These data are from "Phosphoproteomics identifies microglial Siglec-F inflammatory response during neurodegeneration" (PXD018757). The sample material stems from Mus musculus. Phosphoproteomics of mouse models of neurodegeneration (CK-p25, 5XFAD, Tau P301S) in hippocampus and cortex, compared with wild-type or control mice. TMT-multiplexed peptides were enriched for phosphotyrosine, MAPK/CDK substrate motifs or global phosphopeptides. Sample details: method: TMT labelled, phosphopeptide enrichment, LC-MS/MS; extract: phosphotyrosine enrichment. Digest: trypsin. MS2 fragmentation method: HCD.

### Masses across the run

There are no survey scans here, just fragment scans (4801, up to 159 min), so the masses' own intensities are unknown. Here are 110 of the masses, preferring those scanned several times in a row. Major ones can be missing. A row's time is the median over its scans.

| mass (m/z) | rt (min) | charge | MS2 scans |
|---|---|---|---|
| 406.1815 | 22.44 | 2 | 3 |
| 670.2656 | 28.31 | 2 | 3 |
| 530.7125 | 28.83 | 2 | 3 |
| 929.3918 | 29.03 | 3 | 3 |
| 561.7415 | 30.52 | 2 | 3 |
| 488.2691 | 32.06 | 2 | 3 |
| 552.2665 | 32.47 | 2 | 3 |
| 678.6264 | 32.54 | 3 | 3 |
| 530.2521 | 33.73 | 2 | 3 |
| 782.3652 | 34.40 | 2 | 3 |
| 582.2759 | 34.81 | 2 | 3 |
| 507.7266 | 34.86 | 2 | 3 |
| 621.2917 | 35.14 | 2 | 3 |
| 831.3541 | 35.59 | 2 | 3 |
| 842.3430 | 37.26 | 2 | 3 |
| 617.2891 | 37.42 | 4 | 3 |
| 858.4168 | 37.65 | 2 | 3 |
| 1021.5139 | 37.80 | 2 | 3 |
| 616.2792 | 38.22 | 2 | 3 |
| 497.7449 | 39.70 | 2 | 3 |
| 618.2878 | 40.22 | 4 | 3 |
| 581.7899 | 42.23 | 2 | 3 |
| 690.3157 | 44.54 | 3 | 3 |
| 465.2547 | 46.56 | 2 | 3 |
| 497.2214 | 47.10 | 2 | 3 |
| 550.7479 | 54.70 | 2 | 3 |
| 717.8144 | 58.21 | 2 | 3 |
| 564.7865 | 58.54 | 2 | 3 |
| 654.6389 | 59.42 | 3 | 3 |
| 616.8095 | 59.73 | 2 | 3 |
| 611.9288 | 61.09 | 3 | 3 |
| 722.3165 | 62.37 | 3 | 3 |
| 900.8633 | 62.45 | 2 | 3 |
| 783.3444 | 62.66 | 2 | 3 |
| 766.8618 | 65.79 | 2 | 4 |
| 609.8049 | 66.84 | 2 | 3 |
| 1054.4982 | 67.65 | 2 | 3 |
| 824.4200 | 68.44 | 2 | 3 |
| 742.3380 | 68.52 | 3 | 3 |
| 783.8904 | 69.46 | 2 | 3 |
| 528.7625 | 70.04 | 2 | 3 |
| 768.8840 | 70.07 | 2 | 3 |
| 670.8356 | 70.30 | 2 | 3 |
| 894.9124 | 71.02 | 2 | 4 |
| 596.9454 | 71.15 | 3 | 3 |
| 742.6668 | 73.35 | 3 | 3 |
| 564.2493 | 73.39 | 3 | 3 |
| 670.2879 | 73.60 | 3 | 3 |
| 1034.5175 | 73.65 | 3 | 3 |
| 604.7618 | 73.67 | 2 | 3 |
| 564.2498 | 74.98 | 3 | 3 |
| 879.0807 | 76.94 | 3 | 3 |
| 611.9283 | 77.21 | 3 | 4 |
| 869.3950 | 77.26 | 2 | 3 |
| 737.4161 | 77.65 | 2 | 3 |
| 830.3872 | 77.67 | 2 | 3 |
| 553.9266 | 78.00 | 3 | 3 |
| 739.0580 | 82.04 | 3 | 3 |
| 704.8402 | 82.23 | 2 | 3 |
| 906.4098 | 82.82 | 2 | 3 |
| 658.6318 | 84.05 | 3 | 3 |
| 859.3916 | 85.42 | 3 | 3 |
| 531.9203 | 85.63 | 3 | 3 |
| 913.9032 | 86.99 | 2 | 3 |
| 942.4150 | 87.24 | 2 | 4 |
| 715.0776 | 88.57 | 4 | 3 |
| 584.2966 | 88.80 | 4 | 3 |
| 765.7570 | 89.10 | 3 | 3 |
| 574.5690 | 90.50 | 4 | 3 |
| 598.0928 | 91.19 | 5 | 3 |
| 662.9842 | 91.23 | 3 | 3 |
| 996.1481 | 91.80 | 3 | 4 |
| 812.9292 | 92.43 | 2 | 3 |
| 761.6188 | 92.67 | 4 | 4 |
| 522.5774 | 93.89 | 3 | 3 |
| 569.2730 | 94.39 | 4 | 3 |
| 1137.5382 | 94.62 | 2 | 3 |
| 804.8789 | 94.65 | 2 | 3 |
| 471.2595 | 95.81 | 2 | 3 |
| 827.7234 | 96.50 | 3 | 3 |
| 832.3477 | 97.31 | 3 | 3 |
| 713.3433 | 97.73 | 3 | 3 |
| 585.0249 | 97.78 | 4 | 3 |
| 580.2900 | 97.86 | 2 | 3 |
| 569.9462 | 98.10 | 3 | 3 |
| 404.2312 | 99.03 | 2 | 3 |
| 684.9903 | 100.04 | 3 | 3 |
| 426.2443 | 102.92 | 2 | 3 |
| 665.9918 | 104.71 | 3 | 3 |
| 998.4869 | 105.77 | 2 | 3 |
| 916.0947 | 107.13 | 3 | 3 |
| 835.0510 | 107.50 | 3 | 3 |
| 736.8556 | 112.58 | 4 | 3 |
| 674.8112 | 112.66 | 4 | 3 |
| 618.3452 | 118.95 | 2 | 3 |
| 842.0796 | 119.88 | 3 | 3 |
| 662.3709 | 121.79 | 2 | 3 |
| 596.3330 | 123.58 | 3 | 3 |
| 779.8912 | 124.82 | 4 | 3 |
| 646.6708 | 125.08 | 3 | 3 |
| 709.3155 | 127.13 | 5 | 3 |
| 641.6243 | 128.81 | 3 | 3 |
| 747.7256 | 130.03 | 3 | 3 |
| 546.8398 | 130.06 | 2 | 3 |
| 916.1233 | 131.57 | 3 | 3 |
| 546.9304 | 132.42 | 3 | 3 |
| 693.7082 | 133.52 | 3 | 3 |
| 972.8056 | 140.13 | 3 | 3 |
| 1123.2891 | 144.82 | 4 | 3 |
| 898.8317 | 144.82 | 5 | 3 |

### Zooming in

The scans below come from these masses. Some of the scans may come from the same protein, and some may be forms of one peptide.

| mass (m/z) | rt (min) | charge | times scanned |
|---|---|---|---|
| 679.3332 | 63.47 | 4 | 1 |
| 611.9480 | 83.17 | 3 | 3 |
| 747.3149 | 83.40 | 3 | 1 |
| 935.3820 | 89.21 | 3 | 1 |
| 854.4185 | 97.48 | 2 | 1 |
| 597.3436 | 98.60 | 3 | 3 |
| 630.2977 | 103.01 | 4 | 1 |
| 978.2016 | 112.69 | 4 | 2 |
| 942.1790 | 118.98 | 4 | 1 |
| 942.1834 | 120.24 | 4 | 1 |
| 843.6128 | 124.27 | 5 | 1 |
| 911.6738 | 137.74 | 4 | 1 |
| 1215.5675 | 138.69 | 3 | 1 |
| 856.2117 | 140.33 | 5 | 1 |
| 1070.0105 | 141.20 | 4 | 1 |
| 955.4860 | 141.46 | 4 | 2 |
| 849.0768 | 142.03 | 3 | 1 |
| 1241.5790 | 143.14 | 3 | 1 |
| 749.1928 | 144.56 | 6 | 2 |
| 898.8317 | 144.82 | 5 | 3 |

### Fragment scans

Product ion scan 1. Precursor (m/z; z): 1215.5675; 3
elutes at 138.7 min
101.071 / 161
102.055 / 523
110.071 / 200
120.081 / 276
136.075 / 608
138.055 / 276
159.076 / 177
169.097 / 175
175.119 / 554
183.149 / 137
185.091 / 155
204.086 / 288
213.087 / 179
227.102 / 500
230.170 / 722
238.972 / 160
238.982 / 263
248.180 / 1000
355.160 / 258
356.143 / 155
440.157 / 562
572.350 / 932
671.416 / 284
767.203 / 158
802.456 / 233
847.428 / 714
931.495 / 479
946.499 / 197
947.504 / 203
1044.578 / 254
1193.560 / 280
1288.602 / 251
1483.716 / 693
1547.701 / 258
Matched peaks:
- 175.119: y1 +R
- 572.350: y5
- 671.416: y6 +V
- 802.456: y7 +M
- 931.495: y8 +E
- 1044.578: y9 +I
- 1483.716: y12 +PVY[Phospho]
- 847.428: b6
- 946.499: b7 +V
- 1193.560: b9 +C[Carbamidomethyl]S
- 1547.701: b13
- 169.097: int PA
- 185.091: int SP
- 213.087: int DP
- 227.102: int PE
- 355.160: int PAAD
- 356.143: int PEE
- 440.157: int PVY[Phospho]
- 101.071: Imm-Q
- 102.055: Imm-E
- 136.075: Imm-Y
- 230.170: cleaved tag
- 947.504: b7 isotope
Putative IDs:
1) [TMT6plex]-DSSLSQVC[Carbamidomethyl]SPAADPEEEEPVY[Phospho]IEMVGNILR with an M+1 precursor [fairly confident]
Source protein: Neuronal tyrosine-phosphorylated phosphoinositide-3-kinase adapter 2 (Nyap2, Q8BM65)

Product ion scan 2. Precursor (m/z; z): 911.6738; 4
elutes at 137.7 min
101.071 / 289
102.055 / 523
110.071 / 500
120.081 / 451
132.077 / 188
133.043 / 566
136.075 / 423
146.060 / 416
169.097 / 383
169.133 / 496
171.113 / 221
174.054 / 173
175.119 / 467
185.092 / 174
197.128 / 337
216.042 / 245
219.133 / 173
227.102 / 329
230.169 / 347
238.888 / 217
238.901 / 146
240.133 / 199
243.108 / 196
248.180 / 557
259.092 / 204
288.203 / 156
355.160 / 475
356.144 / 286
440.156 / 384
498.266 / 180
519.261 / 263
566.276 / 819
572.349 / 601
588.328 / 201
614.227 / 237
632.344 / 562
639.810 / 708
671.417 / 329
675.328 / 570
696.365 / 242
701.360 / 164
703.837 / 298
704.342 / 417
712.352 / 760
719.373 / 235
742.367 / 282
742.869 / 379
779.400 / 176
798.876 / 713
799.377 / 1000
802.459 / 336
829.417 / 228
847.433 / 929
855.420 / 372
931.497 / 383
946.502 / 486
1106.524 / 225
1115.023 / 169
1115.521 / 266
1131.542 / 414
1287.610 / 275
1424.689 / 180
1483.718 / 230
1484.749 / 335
Matched peaks:
- 175.119: y1 +R
- 288.203: y2 +L
- 572.349: y5 +GNI
- 671.417: y6 +V
- 802.459: y7 +M
- 931.497: y8 +E
- 1287.610: y10 +Y[Phospho]I
- 1483.718: y12 +PV
- 742.367: y12++
- 519.261: b3 +[TMT6plex]-DSS
- 632.344: b4 +L
- 719.373: b5 +S
- 847.433: b6 +Q
- 946.502: b7 +V
- 1106.524: b8 +C[Carbamidomethyl]
- 701.360: b5-H2O
- 829.417: b6-H2O
- 240.133: int PAA
- 355.160: int PAAD
- 356.144: int PEE
- 440.156: int PVY[Phospho]
- 614.227: int PEEEE
- 101.071: Imm-Q
- 102.055: Imm-E
- 133.043: Imm-C(cam)
- 136.075: Imm-Y
- 216.042: Imm-Y(ph)
- 230.169: cleaved tag
- 742.869: y12++ isotope
Putative IDs:
1) [TMT6plex]-DSSLSQVC[Carbamidomethyl]SPAADPEEEEPVY[Phospho]IEMVGNILR [fairly confident]
Source protein: Neuronal tyrosine-phosphorylated phosphoinositide-3-kinase adapter 2 (Nyap2, Q8BM65)

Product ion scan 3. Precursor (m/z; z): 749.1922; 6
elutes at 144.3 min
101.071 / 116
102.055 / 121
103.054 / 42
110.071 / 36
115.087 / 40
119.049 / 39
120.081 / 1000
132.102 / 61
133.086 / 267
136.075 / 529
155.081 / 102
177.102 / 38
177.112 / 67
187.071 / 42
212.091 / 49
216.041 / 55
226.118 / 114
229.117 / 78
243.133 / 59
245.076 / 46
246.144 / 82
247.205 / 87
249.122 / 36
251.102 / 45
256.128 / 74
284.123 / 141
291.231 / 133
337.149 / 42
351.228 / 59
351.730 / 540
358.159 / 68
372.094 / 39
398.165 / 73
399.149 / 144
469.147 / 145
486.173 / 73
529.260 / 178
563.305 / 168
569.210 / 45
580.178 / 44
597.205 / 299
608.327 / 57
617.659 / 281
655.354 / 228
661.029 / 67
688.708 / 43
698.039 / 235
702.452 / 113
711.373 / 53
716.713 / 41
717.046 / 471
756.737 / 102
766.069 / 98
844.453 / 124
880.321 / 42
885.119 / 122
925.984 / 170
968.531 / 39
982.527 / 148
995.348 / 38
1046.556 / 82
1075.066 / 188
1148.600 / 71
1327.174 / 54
Matched peaks:
- 132.102: y1 +L
- 246.144: y2 +N
- 529.260: y5 +PGE
- 702.452: b2 +[TMT6plex]-K[TMT6plex]D
- 351.730: b2++
- 844.453: b10++
- 563.305: b10+++
- 925.984: b11++ +Y
- 617.659: b11+++
- 982.527: b12++ +L
- 655.354: b12+++
- 1046.556: b13++ +Q
- 698.039: b13+++
- 1075.066: b14++ +G
- 717.046: b14+++
- 1148.600: b15++ +F
- 766.069: b15+++
- 1327.174: b18++ +LED
- 885.119: b18+++
- 229.117: y2-NH3
- 358.159: y3-NH3
- 155.081: int PG
- 187.071: int GE
- 226.118: int PQ
- 243.133: int LE
- 245.076: int ED
- 249.122: int TF
- 284.123: int PGE
- 372.094: int QY[Phospho]
- 398.165: int PGEN
- 469.147: int PQY[Phospho]
- 597.205: int PQY[Phospho]Q
- 101.071: Imm-Q
- 102.055: Imm-E
- 120.081: Imm-F
- 136.075: Imm-Y
- 216.041: Imm-Y(ph)
Putative IDs:
1) [TMT6plex]-K[TMT6plex]DPEERPTFEYLQGFLEDYFTATEPQY[Phospho]QPGENL [tentative]
2) [TMT6plex]-K[TMT6plex]DPEERPTFEYLQGFLEDY[Phospho]FTATEPQYQPGENL [tentative]
Source protein: Tyrosine-protein kinase Fyn (Fyn, P39688)

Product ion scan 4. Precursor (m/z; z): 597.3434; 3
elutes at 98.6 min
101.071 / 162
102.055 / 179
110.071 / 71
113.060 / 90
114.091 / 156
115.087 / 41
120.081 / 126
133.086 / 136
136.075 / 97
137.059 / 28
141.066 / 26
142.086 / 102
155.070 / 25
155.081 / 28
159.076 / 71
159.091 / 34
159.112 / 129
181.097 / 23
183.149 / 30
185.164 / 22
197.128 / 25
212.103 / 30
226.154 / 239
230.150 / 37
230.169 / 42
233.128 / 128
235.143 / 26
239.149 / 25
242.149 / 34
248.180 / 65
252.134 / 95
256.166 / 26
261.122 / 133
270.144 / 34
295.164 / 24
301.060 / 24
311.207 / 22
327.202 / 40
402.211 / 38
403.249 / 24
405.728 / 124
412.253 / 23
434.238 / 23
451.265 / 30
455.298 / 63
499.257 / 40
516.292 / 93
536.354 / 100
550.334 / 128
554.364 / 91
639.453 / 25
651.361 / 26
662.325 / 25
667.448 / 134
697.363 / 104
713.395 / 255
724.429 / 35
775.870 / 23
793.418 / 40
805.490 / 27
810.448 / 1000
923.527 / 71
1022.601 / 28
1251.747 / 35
Matched peaks:
- 295.164: y2 +YL
- 451.265: y3 +R
- 550.334: y4 +V
- 713.395: y5 +Y
- 810.448: y6 +P
- 405.728: y6++
- 923.527: y7 +I
- 1022.601: y8 +V
- 114.091: y1-H2O
- 434.238: y3-NH3
- 793.418: y6-NH3
- 516.292: int PYVR
- 136.075: Imm-Y
- 230.169: cleaved tag
Putative IDs:
1) [TMT6plex]-T[Phospho]K[TMT6plex]VIPYVRYL [fairly confident]
Source protein: Alpha-S2-casein (CSN1S2, P02663, Bos taurus), a common contaminant

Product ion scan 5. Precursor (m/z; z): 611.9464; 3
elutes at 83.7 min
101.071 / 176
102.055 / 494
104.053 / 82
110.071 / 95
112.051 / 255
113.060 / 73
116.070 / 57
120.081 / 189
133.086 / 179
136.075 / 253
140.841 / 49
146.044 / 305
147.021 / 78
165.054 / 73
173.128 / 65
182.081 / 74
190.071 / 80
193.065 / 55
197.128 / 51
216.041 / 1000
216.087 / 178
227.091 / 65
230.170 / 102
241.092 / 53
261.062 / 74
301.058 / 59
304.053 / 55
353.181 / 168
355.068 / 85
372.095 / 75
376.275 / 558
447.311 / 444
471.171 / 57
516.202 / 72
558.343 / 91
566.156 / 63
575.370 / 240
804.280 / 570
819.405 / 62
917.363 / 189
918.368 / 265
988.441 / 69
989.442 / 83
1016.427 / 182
Matched peaks:
- 376.275: y1 +K[TMT6plex]
- 447.311: y2 +A
- 575.370: y3 +Q
- 804.280: b6
- 917.363: b7 +L
- 1016.427: b8 +V
- 558.343: y3-NH3
- 988.441: a8
- 516.202: int DDRE
- 101.071: Imm-Q
- 102.055: Imm-E
- 104.053: Imm-M
- 136.075: Imm-Y
- 216.041: Imm-Y(ph)
- 230.170: cleaved tag
- 989.442: a8 isotope
Putative IDs:
1) [Acetyl]-MDDREDLVY[Phospho]QAK[TMT6plex] [confident]
Source protein: 14-3-3 protein epsilon (Ywhae, P62259)

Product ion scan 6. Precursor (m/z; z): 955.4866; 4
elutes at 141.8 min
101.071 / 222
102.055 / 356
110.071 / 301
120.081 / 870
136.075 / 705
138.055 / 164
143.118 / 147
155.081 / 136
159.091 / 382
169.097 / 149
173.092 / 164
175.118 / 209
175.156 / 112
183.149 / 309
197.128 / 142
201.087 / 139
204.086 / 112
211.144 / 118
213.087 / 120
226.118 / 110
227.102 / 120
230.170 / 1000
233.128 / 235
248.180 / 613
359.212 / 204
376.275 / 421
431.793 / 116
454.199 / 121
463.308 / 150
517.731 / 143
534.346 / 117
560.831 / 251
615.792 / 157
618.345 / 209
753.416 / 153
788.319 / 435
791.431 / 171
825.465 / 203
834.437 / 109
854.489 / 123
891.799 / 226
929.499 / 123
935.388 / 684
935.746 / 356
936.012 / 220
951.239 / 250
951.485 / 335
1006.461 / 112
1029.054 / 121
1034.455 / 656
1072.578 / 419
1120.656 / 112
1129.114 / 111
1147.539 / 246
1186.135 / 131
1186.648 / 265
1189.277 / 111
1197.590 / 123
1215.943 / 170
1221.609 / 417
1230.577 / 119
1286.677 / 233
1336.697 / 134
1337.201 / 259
Matched peaks:
- 376.275: y1 +K[TMT6plex]
- 431.793: y3++ +K[TMT6plex]E
- 1120.656: y5 +EE
- 560.831: y5++
- 618.345: y6++ +D
- 854.489: y8++ +K[TMT6plex]D
- 936.012: y9++ +Y
- 1029.054: y10++ +W
- 1072.578: y11++ +S
- 1129.114: y12++ +L
- 1186.135: y13++ +N
- 1336.697: y16++ +TAE
- 359.212: b1 +[TMT6plex]-E
- 788.319: b3 +Y[Phospho]W
- 935.388: b4 +F
- 1034.455: b5 +V
- 1147.539: b6 +L
- 1230.577: b7-H2O
- 1006.461: a5
- 155.081: int TA-H2O
- 173.092: int TA
- 201.087: int AE
- 102.055: Imm-E
- 120.081: Imm-F
- 136.075: Imm-Y
- 159.091: Imm-W
- 230.170: cleaved tag
- 1337.201: y16++ isotope
Putative IDs:
1) [TMT6plex]-EY[Phospho]WFVLTAENLSWYK[TMT6plex]DDEEK[TMT6plex]EK[TMT6plex] [confident]
Source protein: Dynamin-1 (Dnm1, P39053)

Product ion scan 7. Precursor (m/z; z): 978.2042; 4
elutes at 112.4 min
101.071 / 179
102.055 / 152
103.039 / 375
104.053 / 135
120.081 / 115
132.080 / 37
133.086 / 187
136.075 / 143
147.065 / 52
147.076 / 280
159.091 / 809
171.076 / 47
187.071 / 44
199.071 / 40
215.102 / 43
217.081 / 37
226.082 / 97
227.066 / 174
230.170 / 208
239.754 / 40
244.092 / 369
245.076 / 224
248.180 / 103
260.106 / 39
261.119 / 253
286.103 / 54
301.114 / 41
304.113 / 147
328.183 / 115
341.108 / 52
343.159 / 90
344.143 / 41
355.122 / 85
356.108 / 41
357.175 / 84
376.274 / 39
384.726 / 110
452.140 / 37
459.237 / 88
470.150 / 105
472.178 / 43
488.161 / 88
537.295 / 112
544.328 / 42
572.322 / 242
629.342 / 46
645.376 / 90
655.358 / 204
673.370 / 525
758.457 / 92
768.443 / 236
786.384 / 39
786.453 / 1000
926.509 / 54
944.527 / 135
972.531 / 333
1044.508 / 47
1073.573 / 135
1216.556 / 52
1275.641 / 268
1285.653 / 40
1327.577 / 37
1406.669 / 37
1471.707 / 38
Matched peaks:
- 147.076: y1 +Q
- 261.119: y2 +N
- 459.237: b2 +[TMT6plex]-DN
- 572.322: b3 +L
- 673.370: b4 +T
- 786.453: b5 +L
- 972.531: b6 +W
- 1073.573: b7 +T
- 1275.641: b9 +SD
- 1406.669: b10 +M
- 244.092: y2-NH3
- 488.161: y4-NH3
- 655.358: b4-H2O
- 768.443: b5-H2O
- 544.328: a3
- 645.376: a4
- 758.457: a5
- 187.071: int GE
- 215.102: int DV
- 217.081: int ED-CO
- 227.066: int ED-H2O
- 245.076: int ED
- 260.106: int MQ
- 286.103: int TSD-H2O
- 301.114: int QGD
- 304.113: int TSD
- 343.159: int QDV
- 344.143: int DVE
- 357.175: int LQD
- 101.071: Imm-Q
- 102.055: Imm-E
- 104.053: Imm-M
- 159.091: Imm-W
- 230.170: cleaved tag
Putative IDs:
1) [TMT6plex]-DNLTLWTSDMQGDGEEQNK[TMT6plex]EALQDVEDENQ [fairly confident]
Source protein: 14-3-3 protein epsilon (Ywhae, P62259)

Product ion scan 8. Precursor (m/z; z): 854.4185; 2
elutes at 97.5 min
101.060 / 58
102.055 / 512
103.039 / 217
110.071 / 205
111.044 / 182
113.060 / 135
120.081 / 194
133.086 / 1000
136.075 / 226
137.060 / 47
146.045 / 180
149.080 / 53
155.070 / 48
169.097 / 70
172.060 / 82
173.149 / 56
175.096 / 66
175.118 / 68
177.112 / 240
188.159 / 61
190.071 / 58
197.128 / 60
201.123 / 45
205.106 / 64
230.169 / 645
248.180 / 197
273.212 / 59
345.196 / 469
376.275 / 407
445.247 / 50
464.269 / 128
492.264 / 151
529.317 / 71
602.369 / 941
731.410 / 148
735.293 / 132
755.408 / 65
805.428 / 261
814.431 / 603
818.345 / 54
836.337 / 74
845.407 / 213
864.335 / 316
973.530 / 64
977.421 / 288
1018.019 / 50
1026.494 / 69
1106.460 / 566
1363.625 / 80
Matched peaks:
- 376.275: y1 +K[TMT6plex]
- 602.369: y3 +PE
- 731.410: y4 +E
- 973.530: y6 +EL
- 1363.625: y8 +FY[Phospho]
- 345.196: b1 +[TMT6plex]-D
- 492.264: b2 +F
- 735.293: b3 +Y[Phospho]
- 864.335: b4 +E
- 977.421: b5 +L
- 1106.460: b6 +E
- 464.269: a2
- 836.337: a4
- 805.428: precursor-H3PO4++
- 845.407: precursor-H2O++
- 102.055: Imm-E
- 120.081: Imm-F
- 136.075: Imm-Y
- 230.169: cleaved tag
Putative IDs:
1) [TMT6plex]-DFY[Phospho]ELEPEK[TMT6plex] [confident]
Source protein: Glycogen phosphorylase, brain form (Pygb, Q8CI94)

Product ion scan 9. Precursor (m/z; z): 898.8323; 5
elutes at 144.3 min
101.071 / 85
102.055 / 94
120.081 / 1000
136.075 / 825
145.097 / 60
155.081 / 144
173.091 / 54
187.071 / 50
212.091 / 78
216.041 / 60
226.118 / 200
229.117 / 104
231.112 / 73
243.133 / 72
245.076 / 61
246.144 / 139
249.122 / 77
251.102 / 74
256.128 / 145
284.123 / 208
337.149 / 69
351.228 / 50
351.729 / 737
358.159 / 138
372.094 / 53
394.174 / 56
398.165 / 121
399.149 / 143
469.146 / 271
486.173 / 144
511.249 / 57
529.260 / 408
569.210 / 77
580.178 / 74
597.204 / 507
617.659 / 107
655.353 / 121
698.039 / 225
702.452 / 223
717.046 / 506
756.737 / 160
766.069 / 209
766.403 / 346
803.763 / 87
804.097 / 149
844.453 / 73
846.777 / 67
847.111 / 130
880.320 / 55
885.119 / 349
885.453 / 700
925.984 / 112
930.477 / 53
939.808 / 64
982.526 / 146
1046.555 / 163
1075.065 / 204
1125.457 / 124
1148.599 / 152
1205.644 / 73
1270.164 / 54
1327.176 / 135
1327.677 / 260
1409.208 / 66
Matched peaks:
- 246.144: y2 +NL
- 529.260: y5 +PGE
- 1125.457: y9
- 702.452: b2 +[TMT6plex]-K[TMT6plex]D
- 351.729: b2++
- 844.453: b10++
- 925.984: b11++ +Y
- 617.659: b11+++
- 982.526: b12++ +L
- 655.353: b12+++
- 1046.555: b13++ +Q
- 698.039: b13+++
- 1075.065: b14++ +G
- 717.046: b14+++
- 1148.599: b15++ +F
- 766.069: b15+++
- 803.763: b16+++ +L
- 846.777: b17+++ +E
- 1327.176: b18++ +D
- 885.119: b18+++
- 229.117: y2-NH3
- 358.159: y3-NH3
- 511.249: y5-H2O
- 145.097: int TA-CO
- 155.081: int PG
- 173.091: int TA
- 187.071: int GE
- 226.118: int PQ
- 231.112: int TF-H2O
- 243.133: int LE
- 245.076: int ED
- 249.122: int TF
- 284.123: int PGE
- 372.094: int QY[Phospho]
- 398.165: int PGEN
- 469.146: int PQY[Phospho]
- 597.204: int PQY[Phospho]Q
- 101.071: Imm-Q
- 102.055: Imm-E
- 120.081: Imm-F
- 136.075: Imm-Y
- 216.041: Imm-Y(ph)
- 766.403: b15+++ isotope
- 804.097: b16+++ isotope
- 847.111: b17+++ isotope
- 885.453: b18+++ isotope
- 1327.677: b18++ isotope
Putative IDs:
1) [TMT6plex]-K[TMT6plex]DPEERPTFEYLQGFLEDYFTATEPQY[Phospho]QPGENL [fairly confident]
Source protein: Tyrosine-protein kinase Fyn (Fyn, P39688)

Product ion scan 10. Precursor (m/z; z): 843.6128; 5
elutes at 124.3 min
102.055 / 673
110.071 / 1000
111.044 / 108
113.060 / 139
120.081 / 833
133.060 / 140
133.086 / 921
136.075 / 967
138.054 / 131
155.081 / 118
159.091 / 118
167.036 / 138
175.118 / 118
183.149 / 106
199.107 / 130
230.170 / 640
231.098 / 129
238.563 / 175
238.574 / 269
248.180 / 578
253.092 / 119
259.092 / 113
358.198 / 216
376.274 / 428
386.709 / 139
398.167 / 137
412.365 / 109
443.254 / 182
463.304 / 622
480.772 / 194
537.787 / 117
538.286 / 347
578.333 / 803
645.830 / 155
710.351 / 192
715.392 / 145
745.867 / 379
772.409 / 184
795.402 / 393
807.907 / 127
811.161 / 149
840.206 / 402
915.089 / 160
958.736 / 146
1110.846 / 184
Matched peaks:
- 376.274: y1 +K[TMT6plex]
- 463.304: y2 +S
- 578.333: y3 +D
- 715.392: y4 +H
- 358.198: y4++
- 772.409: y5 +G
- 386.709: y5++
- 443.254: y6++ +L
- 480.772: b4++
- 538.286: b5++ +D
- 645.830: b7++ +QS
- 710.351: b8++ +E
- 745.867: b9++ +A
- 795.402: b10++ +V
- 840.206: precursor-NH3^5
- 231.098: int EE-CO
- 253.092: int HD
- 259.092: int EE
- 102.055: Imm-E
- 110.071: Imm-H
- 120.081: Imm-F
- 136.075: Imm-Y
- 230.170: cleaved tag
Putative IDs:
1) [TMT6plex]-K[TMT6plex]EEDDQSEAVYEEMK[TMT6plex]Y[Phospho]PIFDDLGHDSK[TMT6plex] [tentative]
2) [TMT6plex]-K[TMT6plex]EEDDQSEAVY[Phospho]EEMK[TMT6plex]YPIFDDLGHDSK[TMT6plex] [tentative]
Source protein: Neuronal tyrosine-phosphorylated phosphoinositide-3-kinase adapter 2 (Nyap2, Q8BM65)

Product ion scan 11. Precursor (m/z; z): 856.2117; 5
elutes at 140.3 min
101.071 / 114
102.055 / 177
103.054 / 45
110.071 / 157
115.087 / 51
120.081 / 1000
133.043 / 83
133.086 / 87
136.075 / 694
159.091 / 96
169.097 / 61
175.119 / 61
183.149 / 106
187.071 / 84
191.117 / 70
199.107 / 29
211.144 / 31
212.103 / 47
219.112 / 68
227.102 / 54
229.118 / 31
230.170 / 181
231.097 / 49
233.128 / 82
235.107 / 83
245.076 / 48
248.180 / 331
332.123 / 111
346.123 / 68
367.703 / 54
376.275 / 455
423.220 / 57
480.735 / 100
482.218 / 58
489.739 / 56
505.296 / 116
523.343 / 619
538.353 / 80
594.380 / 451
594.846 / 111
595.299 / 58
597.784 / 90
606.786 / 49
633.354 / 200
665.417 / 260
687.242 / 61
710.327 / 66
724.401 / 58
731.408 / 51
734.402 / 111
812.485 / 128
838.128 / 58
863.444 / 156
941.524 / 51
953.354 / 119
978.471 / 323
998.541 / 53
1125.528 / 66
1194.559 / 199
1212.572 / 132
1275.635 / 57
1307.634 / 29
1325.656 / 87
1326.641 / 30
Matched peaks:
- 376.275: y1 +K[TMT6plex]
- 523.343: y2 +F
- 594.380: y3 +A
- 665.417: y4 +A
- 812.485: y5 +F
- 941.524: y6 +E
- 998.541: y7 +G
- 505.296: b3 +[TMT6plex]-AGF
- 633.354: b4 +Q
- 734.402: b5 +T
- 863.444: b6 +E
- 978.471: b7 +D
- 1212.572: b9 +FS
- 1325.656: b10 +L
- 1194.559: b9-H2O
- 1307.634: b10-H2O
- 183.149: int PI-CO
- 187.071: int GE
- 191.117: int FA-CO
- 211.144: int PI
- 219.112: int FA
- 231.097: int TE
- 235.107: int FS
- 245.076: int ED
- 346.123: int TED
- 101.071: Imm-Q
- 102.055: Imm-E
- 120.081: Imm-F
- 133.043: Imm-C(cam)
- 136.075: Imm-Y
- 230.170: cleaved tag
Putative IDs:
1) [TMT6plex]-AGFQTEDFSLYAC[Carbamidomethyl]AS[Phospho]PK[TMT6plex]T[Phospho]PIQAGGYGEFAAFK[TMT6plex] [doubtful]
2) [TMT6plex]-AGFQTEDFSLY[Phospho]AC[Carbamidomethyl]AS[Phospho]PK[TMT6plex]TPIQAGGYGEFAAFK[TMT6plex] [doubtful]
3) [TMT6plex]-AGFQTEDFSLYAC[Carbamidomethyl]AS[Phospho]PK[TMT6plex]TPIQAGGY[Phospho]GEFAAFK[TMT6plex] [doubtful]
4) [TMT6plex]-AGFQTEDFSLY[Phospho]AC[Carbamidomethyl]ASPK[TMT6plex]T[Phospho]PIQAGGYGEFAAFK[TMT6plex] [doubtful]
Source protein: Isoform 1 of Serine/threonine-protein kinase B-raf (Braf, P28028-1), if the peptide is right

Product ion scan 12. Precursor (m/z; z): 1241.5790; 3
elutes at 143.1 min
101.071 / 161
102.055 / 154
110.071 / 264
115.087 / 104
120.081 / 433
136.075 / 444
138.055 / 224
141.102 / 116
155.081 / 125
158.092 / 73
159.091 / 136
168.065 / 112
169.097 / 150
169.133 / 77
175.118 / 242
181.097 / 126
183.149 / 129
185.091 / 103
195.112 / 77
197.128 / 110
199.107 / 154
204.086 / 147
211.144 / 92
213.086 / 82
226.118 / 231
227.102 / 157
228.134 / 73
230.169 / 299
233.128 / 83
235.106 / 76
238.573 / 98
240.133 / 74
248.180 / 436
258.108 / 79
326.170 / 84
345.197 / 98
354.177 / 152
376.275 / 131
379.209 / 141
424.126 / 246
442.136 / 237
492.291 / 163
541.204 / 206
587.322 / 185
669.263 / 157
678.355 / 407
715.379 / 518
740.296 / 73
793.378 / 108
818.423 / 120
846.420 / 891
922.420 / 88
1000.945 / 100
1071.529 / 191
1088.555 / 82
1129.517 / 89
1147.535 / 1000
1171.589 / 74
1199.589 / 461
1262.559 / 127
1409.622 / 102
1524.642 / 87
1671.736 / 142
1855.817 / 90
Matched peaks:
- 175.118: y1 +R
- 379.209: y3 +GF
- 492.291: y4 +L
- 678.355: y6 +GE
- 793.378: y7 +D
- 922.420: y8 +E
- 1147.535: y10 +PQ
- 1262.559: y11 +D
- 1409.622: y12 +F
- 1524.642: y13 +D
- 1671.736: y14 +F
- 345.197: b1 +[TMT6plex]-D
- 587.322: b3 +IE
- 715.379: b4 +Q
- 846.420: b5 +M
- 1071.529: b7 +PQ
- 1199.589: b8 +Q
- 158.092: y1-NH3
- 1129.517: y10-H2O
- 818.423: a5
- 1171.589: a8
- 181.097: int PT-H2O
- 185.091: int DP-CO
- 199.107: int PT
- 213.086: int DP
- 226.118: int PQ
- 228.134: int VQ
- 258.108: int EQ
- 354.177: int PQQ
- 424.126: int PTY[Phospho]-H2O
- 442.136: int PTY[Phospho]
- 541.204: int PTY[Phospho]V
- 669.263: int PTY[Phospho]VQ
- 740.296: int PTY[Phospho]VQA
- 101.071: Imm-Q
- 102.055: Imm-E
- 120.081: Imm-F
- 136.075: Imm-Y
- 230.169: cleaved tag
Putative IDs:
1) [TMT6plex]-DIEQMPQQPTY[Phospho]VQALFDFDPQEDGELGFR [leaning]
2) [TMT6plex]-DIEQMPQQPT[Phospho]YVQALFDFDPQEDGELGFR [doubtful]
Source protein: Growth factor receptor-bound protein 2 (Grb2, Q60631)

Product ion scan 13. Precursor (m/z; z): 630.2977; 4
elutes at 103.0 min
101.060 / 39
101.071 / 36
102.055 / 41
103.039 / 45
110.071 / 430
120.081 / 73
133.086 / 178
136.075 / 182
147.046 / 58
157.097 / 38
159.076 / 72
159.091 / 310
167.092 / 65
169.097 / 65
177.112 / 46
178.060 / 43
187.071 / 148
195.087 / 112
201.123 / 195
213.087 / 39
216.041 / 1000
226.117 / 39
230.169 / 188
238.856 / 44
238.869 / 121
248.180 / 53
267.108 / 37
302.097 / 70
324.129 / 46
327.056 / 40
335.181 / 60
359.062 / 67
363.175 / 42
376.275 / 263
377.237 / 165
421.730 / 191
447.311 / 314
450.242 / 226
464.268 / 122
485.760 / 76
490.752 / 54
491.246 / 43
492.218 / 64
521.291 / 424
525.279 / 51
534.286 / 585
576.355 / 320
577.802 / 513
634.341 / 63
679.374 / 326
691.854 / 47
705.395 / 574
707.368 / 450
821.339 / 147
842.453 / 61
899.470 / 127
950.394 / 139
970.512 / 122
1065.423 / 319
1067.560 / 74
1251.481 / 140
Matched peaks:
- 376.275: y1 +K[TMT6plex]
- 447.311: y2 +A
- 576.355: y3 +E
- 705.395: y4 +E
- 842.453: y5 +H
- 421.730: y5++
- 899.470: y6 +G
- 450.242: y6++
- 970.512: y7 +A
- 485.760: y7++
- 1067.560: y8 +P
- 534.286: y8++
- 577.802: y9++ +S
- 634.341: y10++ +L
- 691.854: y11++ +D
- 377.237: b1 +[TMT6plex]-F
- 464.268: b2 +S
- 521.291: b3 +G
- 707.368: b4 +W
- 950.394: b5 +Y[Phospho]
- 1065.423: b6 +D
- 1251.481: b8 +AD
- 525.279: y8-H2O++
- 679.374: a4
- 159.076: int DA-CO
- 167.092: int GH-CO
- 169.097: int PA
- 187.071: int DA
- 195.087: int GH
- 201.123: int LS
- 226.117: int PAG
- 267.108: int HE
- 302.097: int DAD
- 324.129: int GHE
- 359.062: int Y[Phospho]D
- 363.175: int PAGH
- 492.218: int PAGHE
- 102.055: Imm-E
- 110.071: Imm-H
- 120.081: Imm-F
- 136.075: Imm-Y
- 159.091: Imm-W
- 216.041: Imm-Y(ph)
- 230.169: cleaved tag
Putative IDs:
1) [TMT6plex]-FSGWY[Phospho]DADLSPAGHEEAK[TMT6plex] [confident]
Source protein: Phosphoglycerate mutase 1 (Pgam1, Q9DBJ1)

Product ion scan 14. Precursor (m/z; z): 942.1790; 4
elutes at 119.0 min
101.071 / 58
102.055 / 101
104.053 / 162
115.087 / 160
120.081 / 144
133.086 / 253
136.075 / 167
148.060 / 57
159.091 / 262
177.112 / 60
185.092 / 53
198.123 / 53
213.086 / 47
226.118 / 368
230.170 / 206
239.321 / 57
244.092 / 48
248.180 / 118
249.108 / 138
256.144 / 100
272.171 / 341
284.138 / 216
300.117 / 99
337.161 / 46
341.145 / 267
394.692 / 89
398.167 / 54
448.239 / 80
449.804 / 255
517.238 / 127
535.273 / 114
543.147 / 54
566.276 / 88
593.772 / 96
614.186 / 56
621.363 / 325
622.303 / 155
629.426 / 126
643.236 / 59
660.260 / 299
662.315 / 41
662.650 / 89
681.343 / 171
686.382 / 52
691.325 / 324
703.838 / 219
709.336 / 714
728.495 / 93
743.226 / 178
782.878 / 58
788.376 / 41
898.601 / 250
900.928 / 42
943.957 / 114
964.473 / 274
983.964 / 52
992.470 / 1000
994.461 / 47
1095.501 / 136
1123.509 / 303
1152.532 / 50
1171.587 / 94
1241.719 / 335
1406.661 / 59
Matched peaks:
- 272.171: y2 +PR
- 629.426: y3 +K[TMT6plex]
- 728.495: y4 +V
- 898.601: y6 +AV
- 449.804: y6++
- 1241.719: y9 +PMD
- 621.363: y9++
- 448.239: b2 +[TMT6plex]-SM
- 535.273: b3 +S
- 622.303: b4 +S
- 709.336: b5 +S
- 992.470: b7 +PW
- 1123.509: b8 +M
- 983.964: y15-NH3++
- 691.325: b5-H2O
- 788.376: b6-H2O
- 681.343: a5
- 964.473: a7
- 185.092: int SP
- 198.123: int PQ-CO
- 213.086: int DP
- 226.118: int PQ
- 244.092: int QD
- 256.144: int PW-CO
- 284.138: int PW
- 300.117: int DPS
- 341.145: int PQD
- 398.167: int PQDG
- 543.147: int PSDY[Phospho]
- 614.186: int PSDY[Phospho]A
- 660.260: int PQDGFD
- 743.226: int PSDY[Phospho]AE
- 101.071: Imm-Q
- 102.055: Imm-E
- 104.053: Imm-M
- 120.081: Imm-F
- 136.075: Imm-Y
- 159.091: Imm-W
- 230.170: cleaved tag
Putative IDs:
1) [TMT6plex]-SMSSSPWMPQDGFDPSDY[Phospho]AEPMDAVVK[TMT6plex]PR [fairly confident]
2) [TMT6plex]-SMSSSPWMPQDGFDPS[Phospho]DYAEPMDAVVK[TMT6plex]PR [doubtful]
Source protein: Rho GTPase-activating protein 35 (Arhgap35, Q91YM2)

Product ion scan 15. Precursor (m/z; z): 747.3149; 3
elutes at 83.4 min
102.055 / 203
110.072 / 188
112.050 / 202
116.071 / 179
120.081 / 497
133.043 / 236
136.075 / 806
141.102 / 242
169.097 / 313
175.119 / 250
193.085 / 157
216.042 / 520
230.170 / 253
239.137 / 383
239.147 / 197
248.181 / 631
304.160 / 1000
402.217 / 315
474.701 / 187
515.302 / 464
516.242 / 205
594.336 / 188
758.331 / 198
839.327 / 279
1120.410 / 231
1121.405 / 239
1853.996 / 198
Matched peaks:
- 175.119: y1 +R
- 304.160: y2 +E
- 516.242: y4 +PD
- 839.327: y6 +YC[Carbamidomethyl]
- 402.217: b2 +[TMT6plex]-GD
- 515.302: b3 +I
- 758.331: b4 +Y[Phospho]
- 1120.410: b7 +C[Carbamidomethyl]SD
- 141.102: int PA-CO
- 169.097: int PA
- 102.055: Imm-E
- 133.043: Imm-C(cam)
- 136.075: Imm-Y
- 216.042: Imm-Y(ph)
- 230.170: cleaved tag
- 1121.405: b7 isotope
Putative IDs:
1) [TMT6plex]-GDIY[Phospho]C[Carbamidomethyl]SDPALYC[Carbamidomethyl]PDER [confident]
Source protein: Brain-enriched guanylate kinase-associated protein (Begain, Q68EF6)

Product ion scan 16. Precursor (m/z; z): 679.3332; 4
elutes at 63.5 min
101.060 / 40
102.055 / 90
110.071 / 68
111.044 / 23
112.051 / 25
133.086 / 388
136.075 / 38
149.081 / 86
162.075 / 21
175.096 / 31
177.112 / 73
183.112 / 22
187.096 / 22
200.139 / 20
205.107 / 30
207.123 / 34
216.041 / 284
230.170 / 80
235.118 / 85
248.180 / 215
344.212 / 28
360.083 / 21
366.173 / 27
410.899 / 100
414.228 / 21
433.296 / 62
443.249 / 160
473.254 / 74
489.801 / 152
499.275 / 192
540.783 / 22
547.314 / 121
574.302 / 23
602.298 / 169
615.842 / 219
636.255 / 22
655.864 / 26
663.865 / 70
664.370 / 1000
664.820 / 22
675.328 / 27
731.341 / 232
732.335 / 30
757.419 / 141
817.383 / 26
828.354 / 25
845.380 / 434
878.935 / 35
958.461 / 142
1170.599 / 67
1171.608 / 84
Matched peaks: none made
Putative IDs: no confident match

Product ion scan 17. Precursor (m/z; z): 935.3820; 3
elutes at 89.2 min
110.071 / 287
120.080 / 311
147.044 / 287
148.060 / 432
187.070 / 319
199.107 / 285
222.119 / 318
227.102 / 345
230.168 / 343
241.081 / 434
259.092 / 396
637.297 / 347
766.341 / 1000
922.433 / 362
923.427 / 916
Matched peaks: none made
Putative IDs: unknown

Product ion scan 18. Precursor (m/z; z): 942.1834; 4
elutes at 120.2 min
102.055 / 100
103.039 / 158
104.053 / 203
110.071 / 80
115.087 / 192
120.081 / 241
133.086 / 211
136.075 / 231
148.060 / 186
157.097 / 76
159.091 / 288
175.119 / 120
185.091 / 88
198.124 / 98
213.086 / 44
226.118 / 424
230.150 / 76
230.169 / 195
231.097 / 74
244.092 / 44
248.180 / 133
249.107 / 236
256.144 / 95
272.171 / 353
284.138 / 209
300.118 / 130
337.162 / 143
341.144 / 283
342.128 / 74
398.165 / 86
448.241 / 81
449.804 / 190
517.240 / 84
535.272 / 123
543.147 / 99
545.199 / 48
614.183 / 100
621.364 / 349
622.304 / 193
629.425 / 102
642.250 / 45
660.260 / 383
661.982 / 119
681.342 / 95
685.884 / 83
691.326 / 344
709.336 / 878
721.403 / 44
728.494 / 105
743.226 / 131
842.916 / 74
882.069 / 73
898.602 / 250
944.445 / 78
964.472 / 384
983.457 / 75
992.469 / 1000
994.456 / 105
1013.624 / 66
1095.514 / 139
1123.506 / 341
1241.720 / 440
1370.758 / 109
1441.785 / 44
Same precursor as scan 14. Shared peaks include scan 14's b8, y2, y3, y4, y6, y6++, y9 and y9++.
Matched peaks:
- 175.119: y1 +R
- 272.171: y2 +P
- 629.425: y3 +K[TMT6plex]
- 728.494: y4 +V
- 898.602: y6 +AV
- 449.804: y6++
- 1013.624: y7 +D
- 1241.720: y9 +PM
- 621.364: y9++
- 1370.758: y10 +E
- 685.884: y10++
- 1441.785: y11 +A
- 721.403: y11++
- 842.916: y12++ +Y[Phospho]
- 661.982: y15+++ +PSD
- 448.241: b2 +[TMT6plex]-SM
- 535.272: b3 +S
- 622.304: b4 +S
- 709.336: b5 +S
- 992.469: b7 +PW
- 1123.506: b8 +M
- 691.326: b5-H2O
- 681.342: a5
- 964.472: a7
- 1095.514: a8
- 157.097: int SP-CO
- 185.091: int SP
- 198.124: int PQ-CO
- 213.086: int DP
- 226.118: int PQ
- 244.092: int QD
- 256.144: int PW-CO
- 284.138: int PW
- 300.118: int DPS
- 341.144: int PQD
- 398.165: int PQDG
- 543.147: int PSDY[Phospho]
- 614.183: int PSDY[Phospho]A
- 660.260: int PQDGFD
- 743.226: int PSDY[Phospho]AE
- 102.055: Imm-E
- 104.053: Imm-M
- 120.081: Imm-F
- 136.075: Imm-Y
- 159.091: Imm-W
- 230.169: cleaved tag
Putative IDs:
1) [TMT6plex]-SMSSSPWMPQDGFDPSDY[Phospho]AEPMDAVVK[TMT6plex]PR [confident]
Source protein: Rho GTPase-activating protein 35 (Arhgap35, Q91YM2)

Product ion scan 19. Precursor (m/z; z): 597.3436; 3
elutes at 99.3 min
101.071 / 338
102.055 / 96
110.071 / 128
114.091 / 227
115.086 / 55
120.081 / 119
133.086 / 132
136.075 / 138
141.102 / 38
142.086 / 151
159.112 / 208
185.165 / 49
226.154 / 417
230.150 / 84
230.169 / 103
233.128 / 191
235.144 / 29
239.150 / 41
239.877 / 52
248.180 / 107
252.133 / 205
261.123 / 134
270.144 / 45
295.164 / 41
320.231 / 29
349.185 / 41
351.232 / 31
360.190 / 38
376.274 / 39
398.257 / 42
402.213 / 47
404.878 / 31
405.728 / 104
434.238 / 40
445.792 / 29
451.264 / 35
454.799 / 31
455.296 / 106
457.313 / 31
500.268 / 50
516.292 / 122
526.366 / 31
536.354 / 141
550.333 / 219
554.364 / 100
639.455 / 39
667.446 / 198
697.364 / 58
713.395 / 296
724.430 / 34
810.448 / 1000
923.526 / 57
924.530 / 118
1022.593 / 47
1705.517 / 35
Same precursor as scan 4. The peaks in common include scan 4's y2, y3, y4, y5, y6, y6++, y7 and y8.
Matched peaks:
- 295.164: y2 +YL
- 451.264: y3 +R
- 550.333: y4 +V
- 713.395: y5 +Y
- 810.448: y6 +P
- 405.728: y6++
- 923.526: y7 +I
- 1022.593: y8 +V
- 114.091: y1-H2O
- 434.238: y3-NH3
- 360.190: int PYV
- 516.292: int PYVR
- 136.075: Imm-Y
- 230.169: cleaved tag
Putative IDs:
1) [TMT6plex]-T[Phospho]K[TMT6plex]VIPYVRYL [fairly confident]
Source protein: Alpha-S2-casein (CSN1S2, P02663, Bos taurus), a common contaminant

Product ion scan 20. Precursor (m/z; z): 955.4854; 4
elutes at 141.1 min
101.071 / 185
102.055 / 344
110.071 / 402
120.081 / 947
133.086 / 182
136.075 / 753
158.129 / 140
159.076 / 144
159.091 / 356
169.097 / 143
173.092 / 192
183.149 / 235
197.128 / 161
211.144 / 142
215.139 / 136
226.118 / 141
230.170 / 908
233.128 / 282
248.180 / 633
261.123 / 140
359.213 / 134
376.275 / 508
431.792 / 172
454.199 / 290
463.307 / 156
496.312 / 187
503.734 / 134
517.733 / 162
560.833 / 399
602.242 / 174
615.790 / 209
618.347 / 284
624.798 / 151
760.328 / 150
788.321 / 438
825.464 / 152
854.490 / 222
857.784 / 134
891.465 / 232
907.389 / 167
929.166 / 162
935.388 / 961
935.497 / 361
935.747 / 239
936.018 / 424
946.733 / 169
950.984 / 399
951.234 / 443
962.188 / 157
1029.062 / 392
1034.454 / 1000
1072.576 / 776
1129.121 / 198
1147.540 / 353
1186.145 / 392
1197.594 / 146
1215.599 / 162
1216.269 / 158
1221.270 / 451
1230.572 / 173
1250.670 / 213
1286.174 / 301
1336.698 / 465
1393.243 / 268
The same precursor as scan 6. Recurring here: that scan's y6++, y8++, y9++, y10++, y11++, y12++, y13++ and y16++.
Matched peaks:
- 376.275: y1 +K[TMT6plex]
- 431.792: y3++ +K[TMT6plex]E
- 496.312: y4++ +E
- 560.833: y5++ +E
- 618.347: y6++ +D
- 854.490: y8++ +K[TMT6plex]D
- 936.018: y9++ +Y
- 1029.062: y10++ +W
- 1072.576: y11++ +S
- 1129.121: y12++ +L
- 1186.145: y13++ +N
- 1250.670: y14++ +E
- 1286.174: y15++ +A
- 857.784: y15+++
- 1336.698: y16++ +T
- 891.465: y16+++
- 1393.243: y17++ +L
- 929.166: y17+++
- 962.188: y18+++ +V
- 359.213: b1 +[TMT6plex]-E
- 602.242: b2 +Y[Phospho]
- 788.321: b3 +W
- 935.388: b4 +F
- 1034.454: b5 +V
- 1147.540: b6 +L
- 1230.572: b7-H2O
- 760.328: a3
- 907.389: a4
- 950.984: precursor-H2O++++
- 951.234: precursor-NH3++++
- 173.092: int TA
- 197.128: int LT-H2O
- 215.139: int LT
- 102.055: Imm-E
- 120.081: Imm-F
- 136.075: Imm-Y
- 159.091: Imm-W
- 230.170: cleaved tag
Putative IDs:
1) [TMT6plex]-EY[Phospho]WFVLTAENLSWYK[TMT6plex]DDEEK[TMT6plex]EK[TMT6plex] [confident]
Source protein: Dynamin-1 (Dnm1, P39053)

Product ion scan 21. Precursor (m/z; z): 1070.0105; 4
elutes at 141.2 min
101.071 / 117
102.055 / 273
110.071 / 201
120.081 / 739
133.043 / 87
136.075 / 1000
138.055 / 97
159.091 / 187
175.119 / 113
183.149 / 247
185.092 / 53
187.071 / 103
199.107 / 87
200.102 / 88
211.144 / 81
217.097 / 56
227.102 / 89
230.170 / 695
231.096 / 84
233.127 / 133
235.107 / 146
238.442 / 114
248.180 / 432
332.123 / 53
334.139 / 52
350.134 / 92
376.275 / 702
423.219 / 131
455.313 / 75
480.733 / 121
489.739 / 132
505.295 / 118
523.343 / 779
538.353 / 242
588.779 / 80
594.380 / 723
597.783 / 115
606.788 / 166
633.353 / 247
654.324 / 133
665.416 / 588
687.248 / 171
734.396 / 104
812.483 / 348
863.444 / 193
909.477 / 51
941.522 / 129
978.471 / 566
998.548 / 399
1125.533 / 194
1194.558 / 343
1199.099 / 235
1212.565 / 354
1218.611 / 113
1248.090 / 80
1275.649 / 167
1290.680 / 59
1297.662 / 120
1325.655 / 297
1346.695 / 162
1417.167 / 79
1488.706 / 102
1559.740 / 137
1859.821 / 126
Matched peaks:
- 376.275: y1 +K[TMT6plex]
- 523.343: y2 +F
- 594.380: y3 +A
- 665.416: y4 +A
- 812.483: y5 +F
- 941.522: y6 +E
- 998.548: y7 +G
- 1275.649: y10 +GGY
- 1346.695: y11 +A
- 505.295: b3 +[TMT6plex]-AGF
- 633.353: b4 +Q
- 734.396: b5 +T
- 863.444: b6 +E
- 978.471: b7 +D
- 1125.533: b8 +F
- 1212.565: b9 +S
- 1325.655: b10 +L
- 1488.706: b11 +Y
- 1559.740: b12 +A
- 1194.558: b9-H2O
- 1859.821: b15-H3PO4
- 1248.090: b18-H3PO4++
- 1417.167: b21-H3PO4++
- 1297.662: a10
- 183.149: int PI-CO
- 187.071: int GE
- 200.102: int QA
- 211.144: int PI
- 217.097: int FS-H2O
- 231.096: int TE
- 235.107: int FS
- 332.123: int DFS-H2O
- 334.139: int GEF
- 350.134: int DFS
- 455.313: int PK[TMT6plex]
- 101.071: Imm-Q
- 102.055: Imm-E
- 120.081: Imm-F
- 133.043: Imm-C(cam)
- 136.075: Imm-Y
- 230.170: cleaved tag
Putative IDs:
1) [TMT6plex]-AGFQTEDFSLYAC[Carbamidomethyl]AS[Phospho]PK[TMT6plex]T[Phospho]PIQAGGYGEFAAFK[TMT6plex] [fairly confident]
2) [TMT6plex]-AGFQTEDFSLY[Phospho]AC[Carbamidomethyl]AS[Phospho]PK[TMT6plex]TPIQAGGYGEFAAFK[TMT6plex] [doubtful]
Source protein: Isoform 1 of Serine/threonine-protein kinase B-raf (Braf, P28028-1)

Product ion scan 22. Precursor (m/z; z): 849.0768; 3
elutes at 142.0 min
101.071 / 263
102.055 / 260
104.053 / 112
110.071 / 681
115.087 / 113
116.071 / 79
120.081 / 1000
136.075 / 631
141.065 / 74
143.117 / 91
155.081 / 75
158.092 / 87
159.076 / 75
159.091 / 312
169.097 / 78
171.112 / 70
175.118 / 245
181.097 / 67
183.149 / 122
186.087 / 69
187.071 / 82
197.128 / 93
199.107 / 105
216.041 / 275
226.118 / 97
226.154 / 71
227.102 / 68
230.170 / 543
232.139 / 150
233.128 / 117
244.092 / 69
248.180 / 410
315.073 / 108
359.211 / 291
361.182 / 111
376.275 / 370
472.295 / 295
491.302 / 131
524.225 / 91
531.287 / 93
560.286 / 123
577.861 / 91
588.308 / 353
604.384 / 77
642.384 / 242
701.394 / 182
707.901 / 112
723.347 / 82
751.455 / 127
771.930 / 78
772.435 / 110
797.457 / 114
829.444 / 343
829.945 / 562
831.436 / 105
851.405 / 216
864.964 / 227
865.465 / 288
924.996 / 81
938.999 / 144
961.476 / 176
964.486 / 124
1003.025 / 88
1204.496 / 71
Matched peaks:
- 376.275: y1 +K[TMT6plex]
- 491.302: y2 +D
- 604.384: y3 +L
- 751.455: y4 +F
- 560.286: b3 +[TMT6plex]-SNE
- 723.347: b4 +Y
- 851.405: b5 +Q
- 964.486: b6 +L
- 101.071: Imm-Q
- 102.055: Imm-E
- 120.081: Imm-F
- 136.075: Imm-Y
- 216.041: Imm-Y(ph)
- 230.170: cleaved tag
Putative IDs:
1) [TMT6plex]-SNEYQLIDC[Carbamidomethyl]AQY[Phospho]FLDK[TMT6plex] [confident]
Source protein: Guanine nucleotide-binding protein G(s) subunit alpha isoforms XLas (Gnas, Q6R0H7)

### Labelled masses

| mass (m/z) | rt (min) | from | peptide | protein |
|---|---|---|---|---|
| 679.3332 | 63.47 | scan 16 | no label | - |
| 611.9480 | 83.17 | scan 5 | [Acetyl]-MDDREDLVY[Phospho]QAK[TMT6plex] | Ywhae |
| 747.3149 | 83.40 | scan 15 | [TMT6plex]-GDIY[Phospho]C[Carbamidomethyl]SDPALYC[Carbamidomethyl]PDER | Begain |
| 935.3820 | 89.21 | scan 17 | no label | - |
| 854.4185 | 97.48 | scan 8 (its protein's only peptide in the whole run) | [TMT6plex]-DFY[Phospho]ELEPEK[TMT6plex] | Pygb (rests on one peptide) |
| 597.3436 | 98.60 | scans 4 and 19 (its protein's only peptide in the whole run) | [TMT6plex]-T[Phospho]K[TMT6plex]VIPYVRYL | CSN1S2 of Bos taurus, a contaminant (rests on one peptide) |
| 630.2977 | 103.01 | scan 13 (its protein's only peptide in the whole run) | [TMT6plex]-FSGWY[Phospho]DADLSPAGHEEAK[TMT6plex] | Pgam1 (rests on one peptide) |
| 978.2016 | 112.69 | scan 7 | [TMT6plex]-DNLTLWTSDMQGDGEEQNK[TMT6plex]EALQDVEDENQ | Ywhae |
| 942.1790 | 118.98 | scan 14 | [TMT6plex]-SMSSSPWMPQDGFDPSDY[Phospho]AEPMDAVVK[TMT6plex]PR (site uncertain) | Arhgap35 |
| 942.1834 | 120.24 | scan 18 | [TMT6plex]-SMSSSPWMPQDGFDPSDY[Phospho]AEPMDAVVK[TMT6plex]PR | Arhgap35 |
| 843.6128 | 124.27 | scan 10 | [TMT6plex]-K[TMT6plex]EEDDQSEAVYEEMK[TMT6plex]Y[Phospho]PIFDDLGHDSK[TMT6plex] (site uncertain) | Nyap2 |
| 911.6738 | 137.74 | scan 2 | [TMT6plex]-DSSLSQVC[Carbamidomethyl]SPAADPEEEEPVY[Phospho]IEMVGNILR | Nyap2 |
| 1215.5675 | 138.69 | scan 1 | [TMT6plex]-DSSLSQVC[Carbamidomethyl]SPAADPEEEEPVY[Phospho]IEMVGNILR with an M+1 precursor | Nyap2 |
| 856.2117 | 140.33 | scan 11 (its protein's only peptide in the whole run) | [TMT6plex]-AGFQTEDFSLYAC[Carbamidomethyl]AS[Phospho]PK[TMT6plex]T[Phospho]PIQAGGYGEFAAFK[TMT6plex] (only a guess) | Braf, if the peptide is right (rests on one peptide) |
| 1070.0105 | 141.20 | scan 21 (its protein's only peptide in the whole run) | [TMT6plex]-AGFQTEDFSLYAC[Carbamidomethyl]AS[Phospho]PK[TMT6plex]T[Phospho]PIQAGGYGEFAAFK[TMT6plex] (site uncertain) | Braf (rests on one peptide) |
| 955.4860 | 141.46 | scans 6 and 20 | [TMT6plex]-EY[Phospho]WFVLTAENLSWYK[TMT6plex]DDEEK[TMT6plex]EK[TMT6plex] | Dnm1 |
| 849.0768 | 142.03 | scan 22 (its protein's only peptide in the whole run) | [TMT6plex]-SNEYQLIDC[Carbamidomethyl]AQY[Phospho]FLDK[TMT6plex] | Gnas (rests on one peptide) |
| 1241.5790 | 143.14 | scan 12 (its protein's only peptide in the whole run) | [TMT6plex]-DIEQMPQQPTY[Phospho]VQALFDFDPQEDGELGFR (site uncertain) | Grb2 (rests on one peptide) |
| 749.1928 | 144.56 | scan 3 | [TMT6plex]-K[TMT6plex]DPEERPTFEYLQGFLEDYFTATEPQY[Phospho]QPGENL (site uncertain) | Fyn |
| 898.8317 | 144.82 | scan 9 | [TMT6plex]-K[TMT6plex]DPEERPTFEYLQGFLEDYFTATEPQY[Phospho]QPGENL | Fyn |

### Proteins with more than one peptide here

- Scans 1, 2 and 10: 2 peptides of Neuronal tyrosine-phosphorylated phosphoinositide-3-kinase adapter 2 (Nyap2, Q8BM65). These scans cover residues 257-286 and 290-316 of its 682 residues.
- Scans 5 and 7: 2 peptides of 14-3-3 protein epsilon (Ywhae, P62259). These scans cover residues 1-12 and 226-255 of its 255 residues.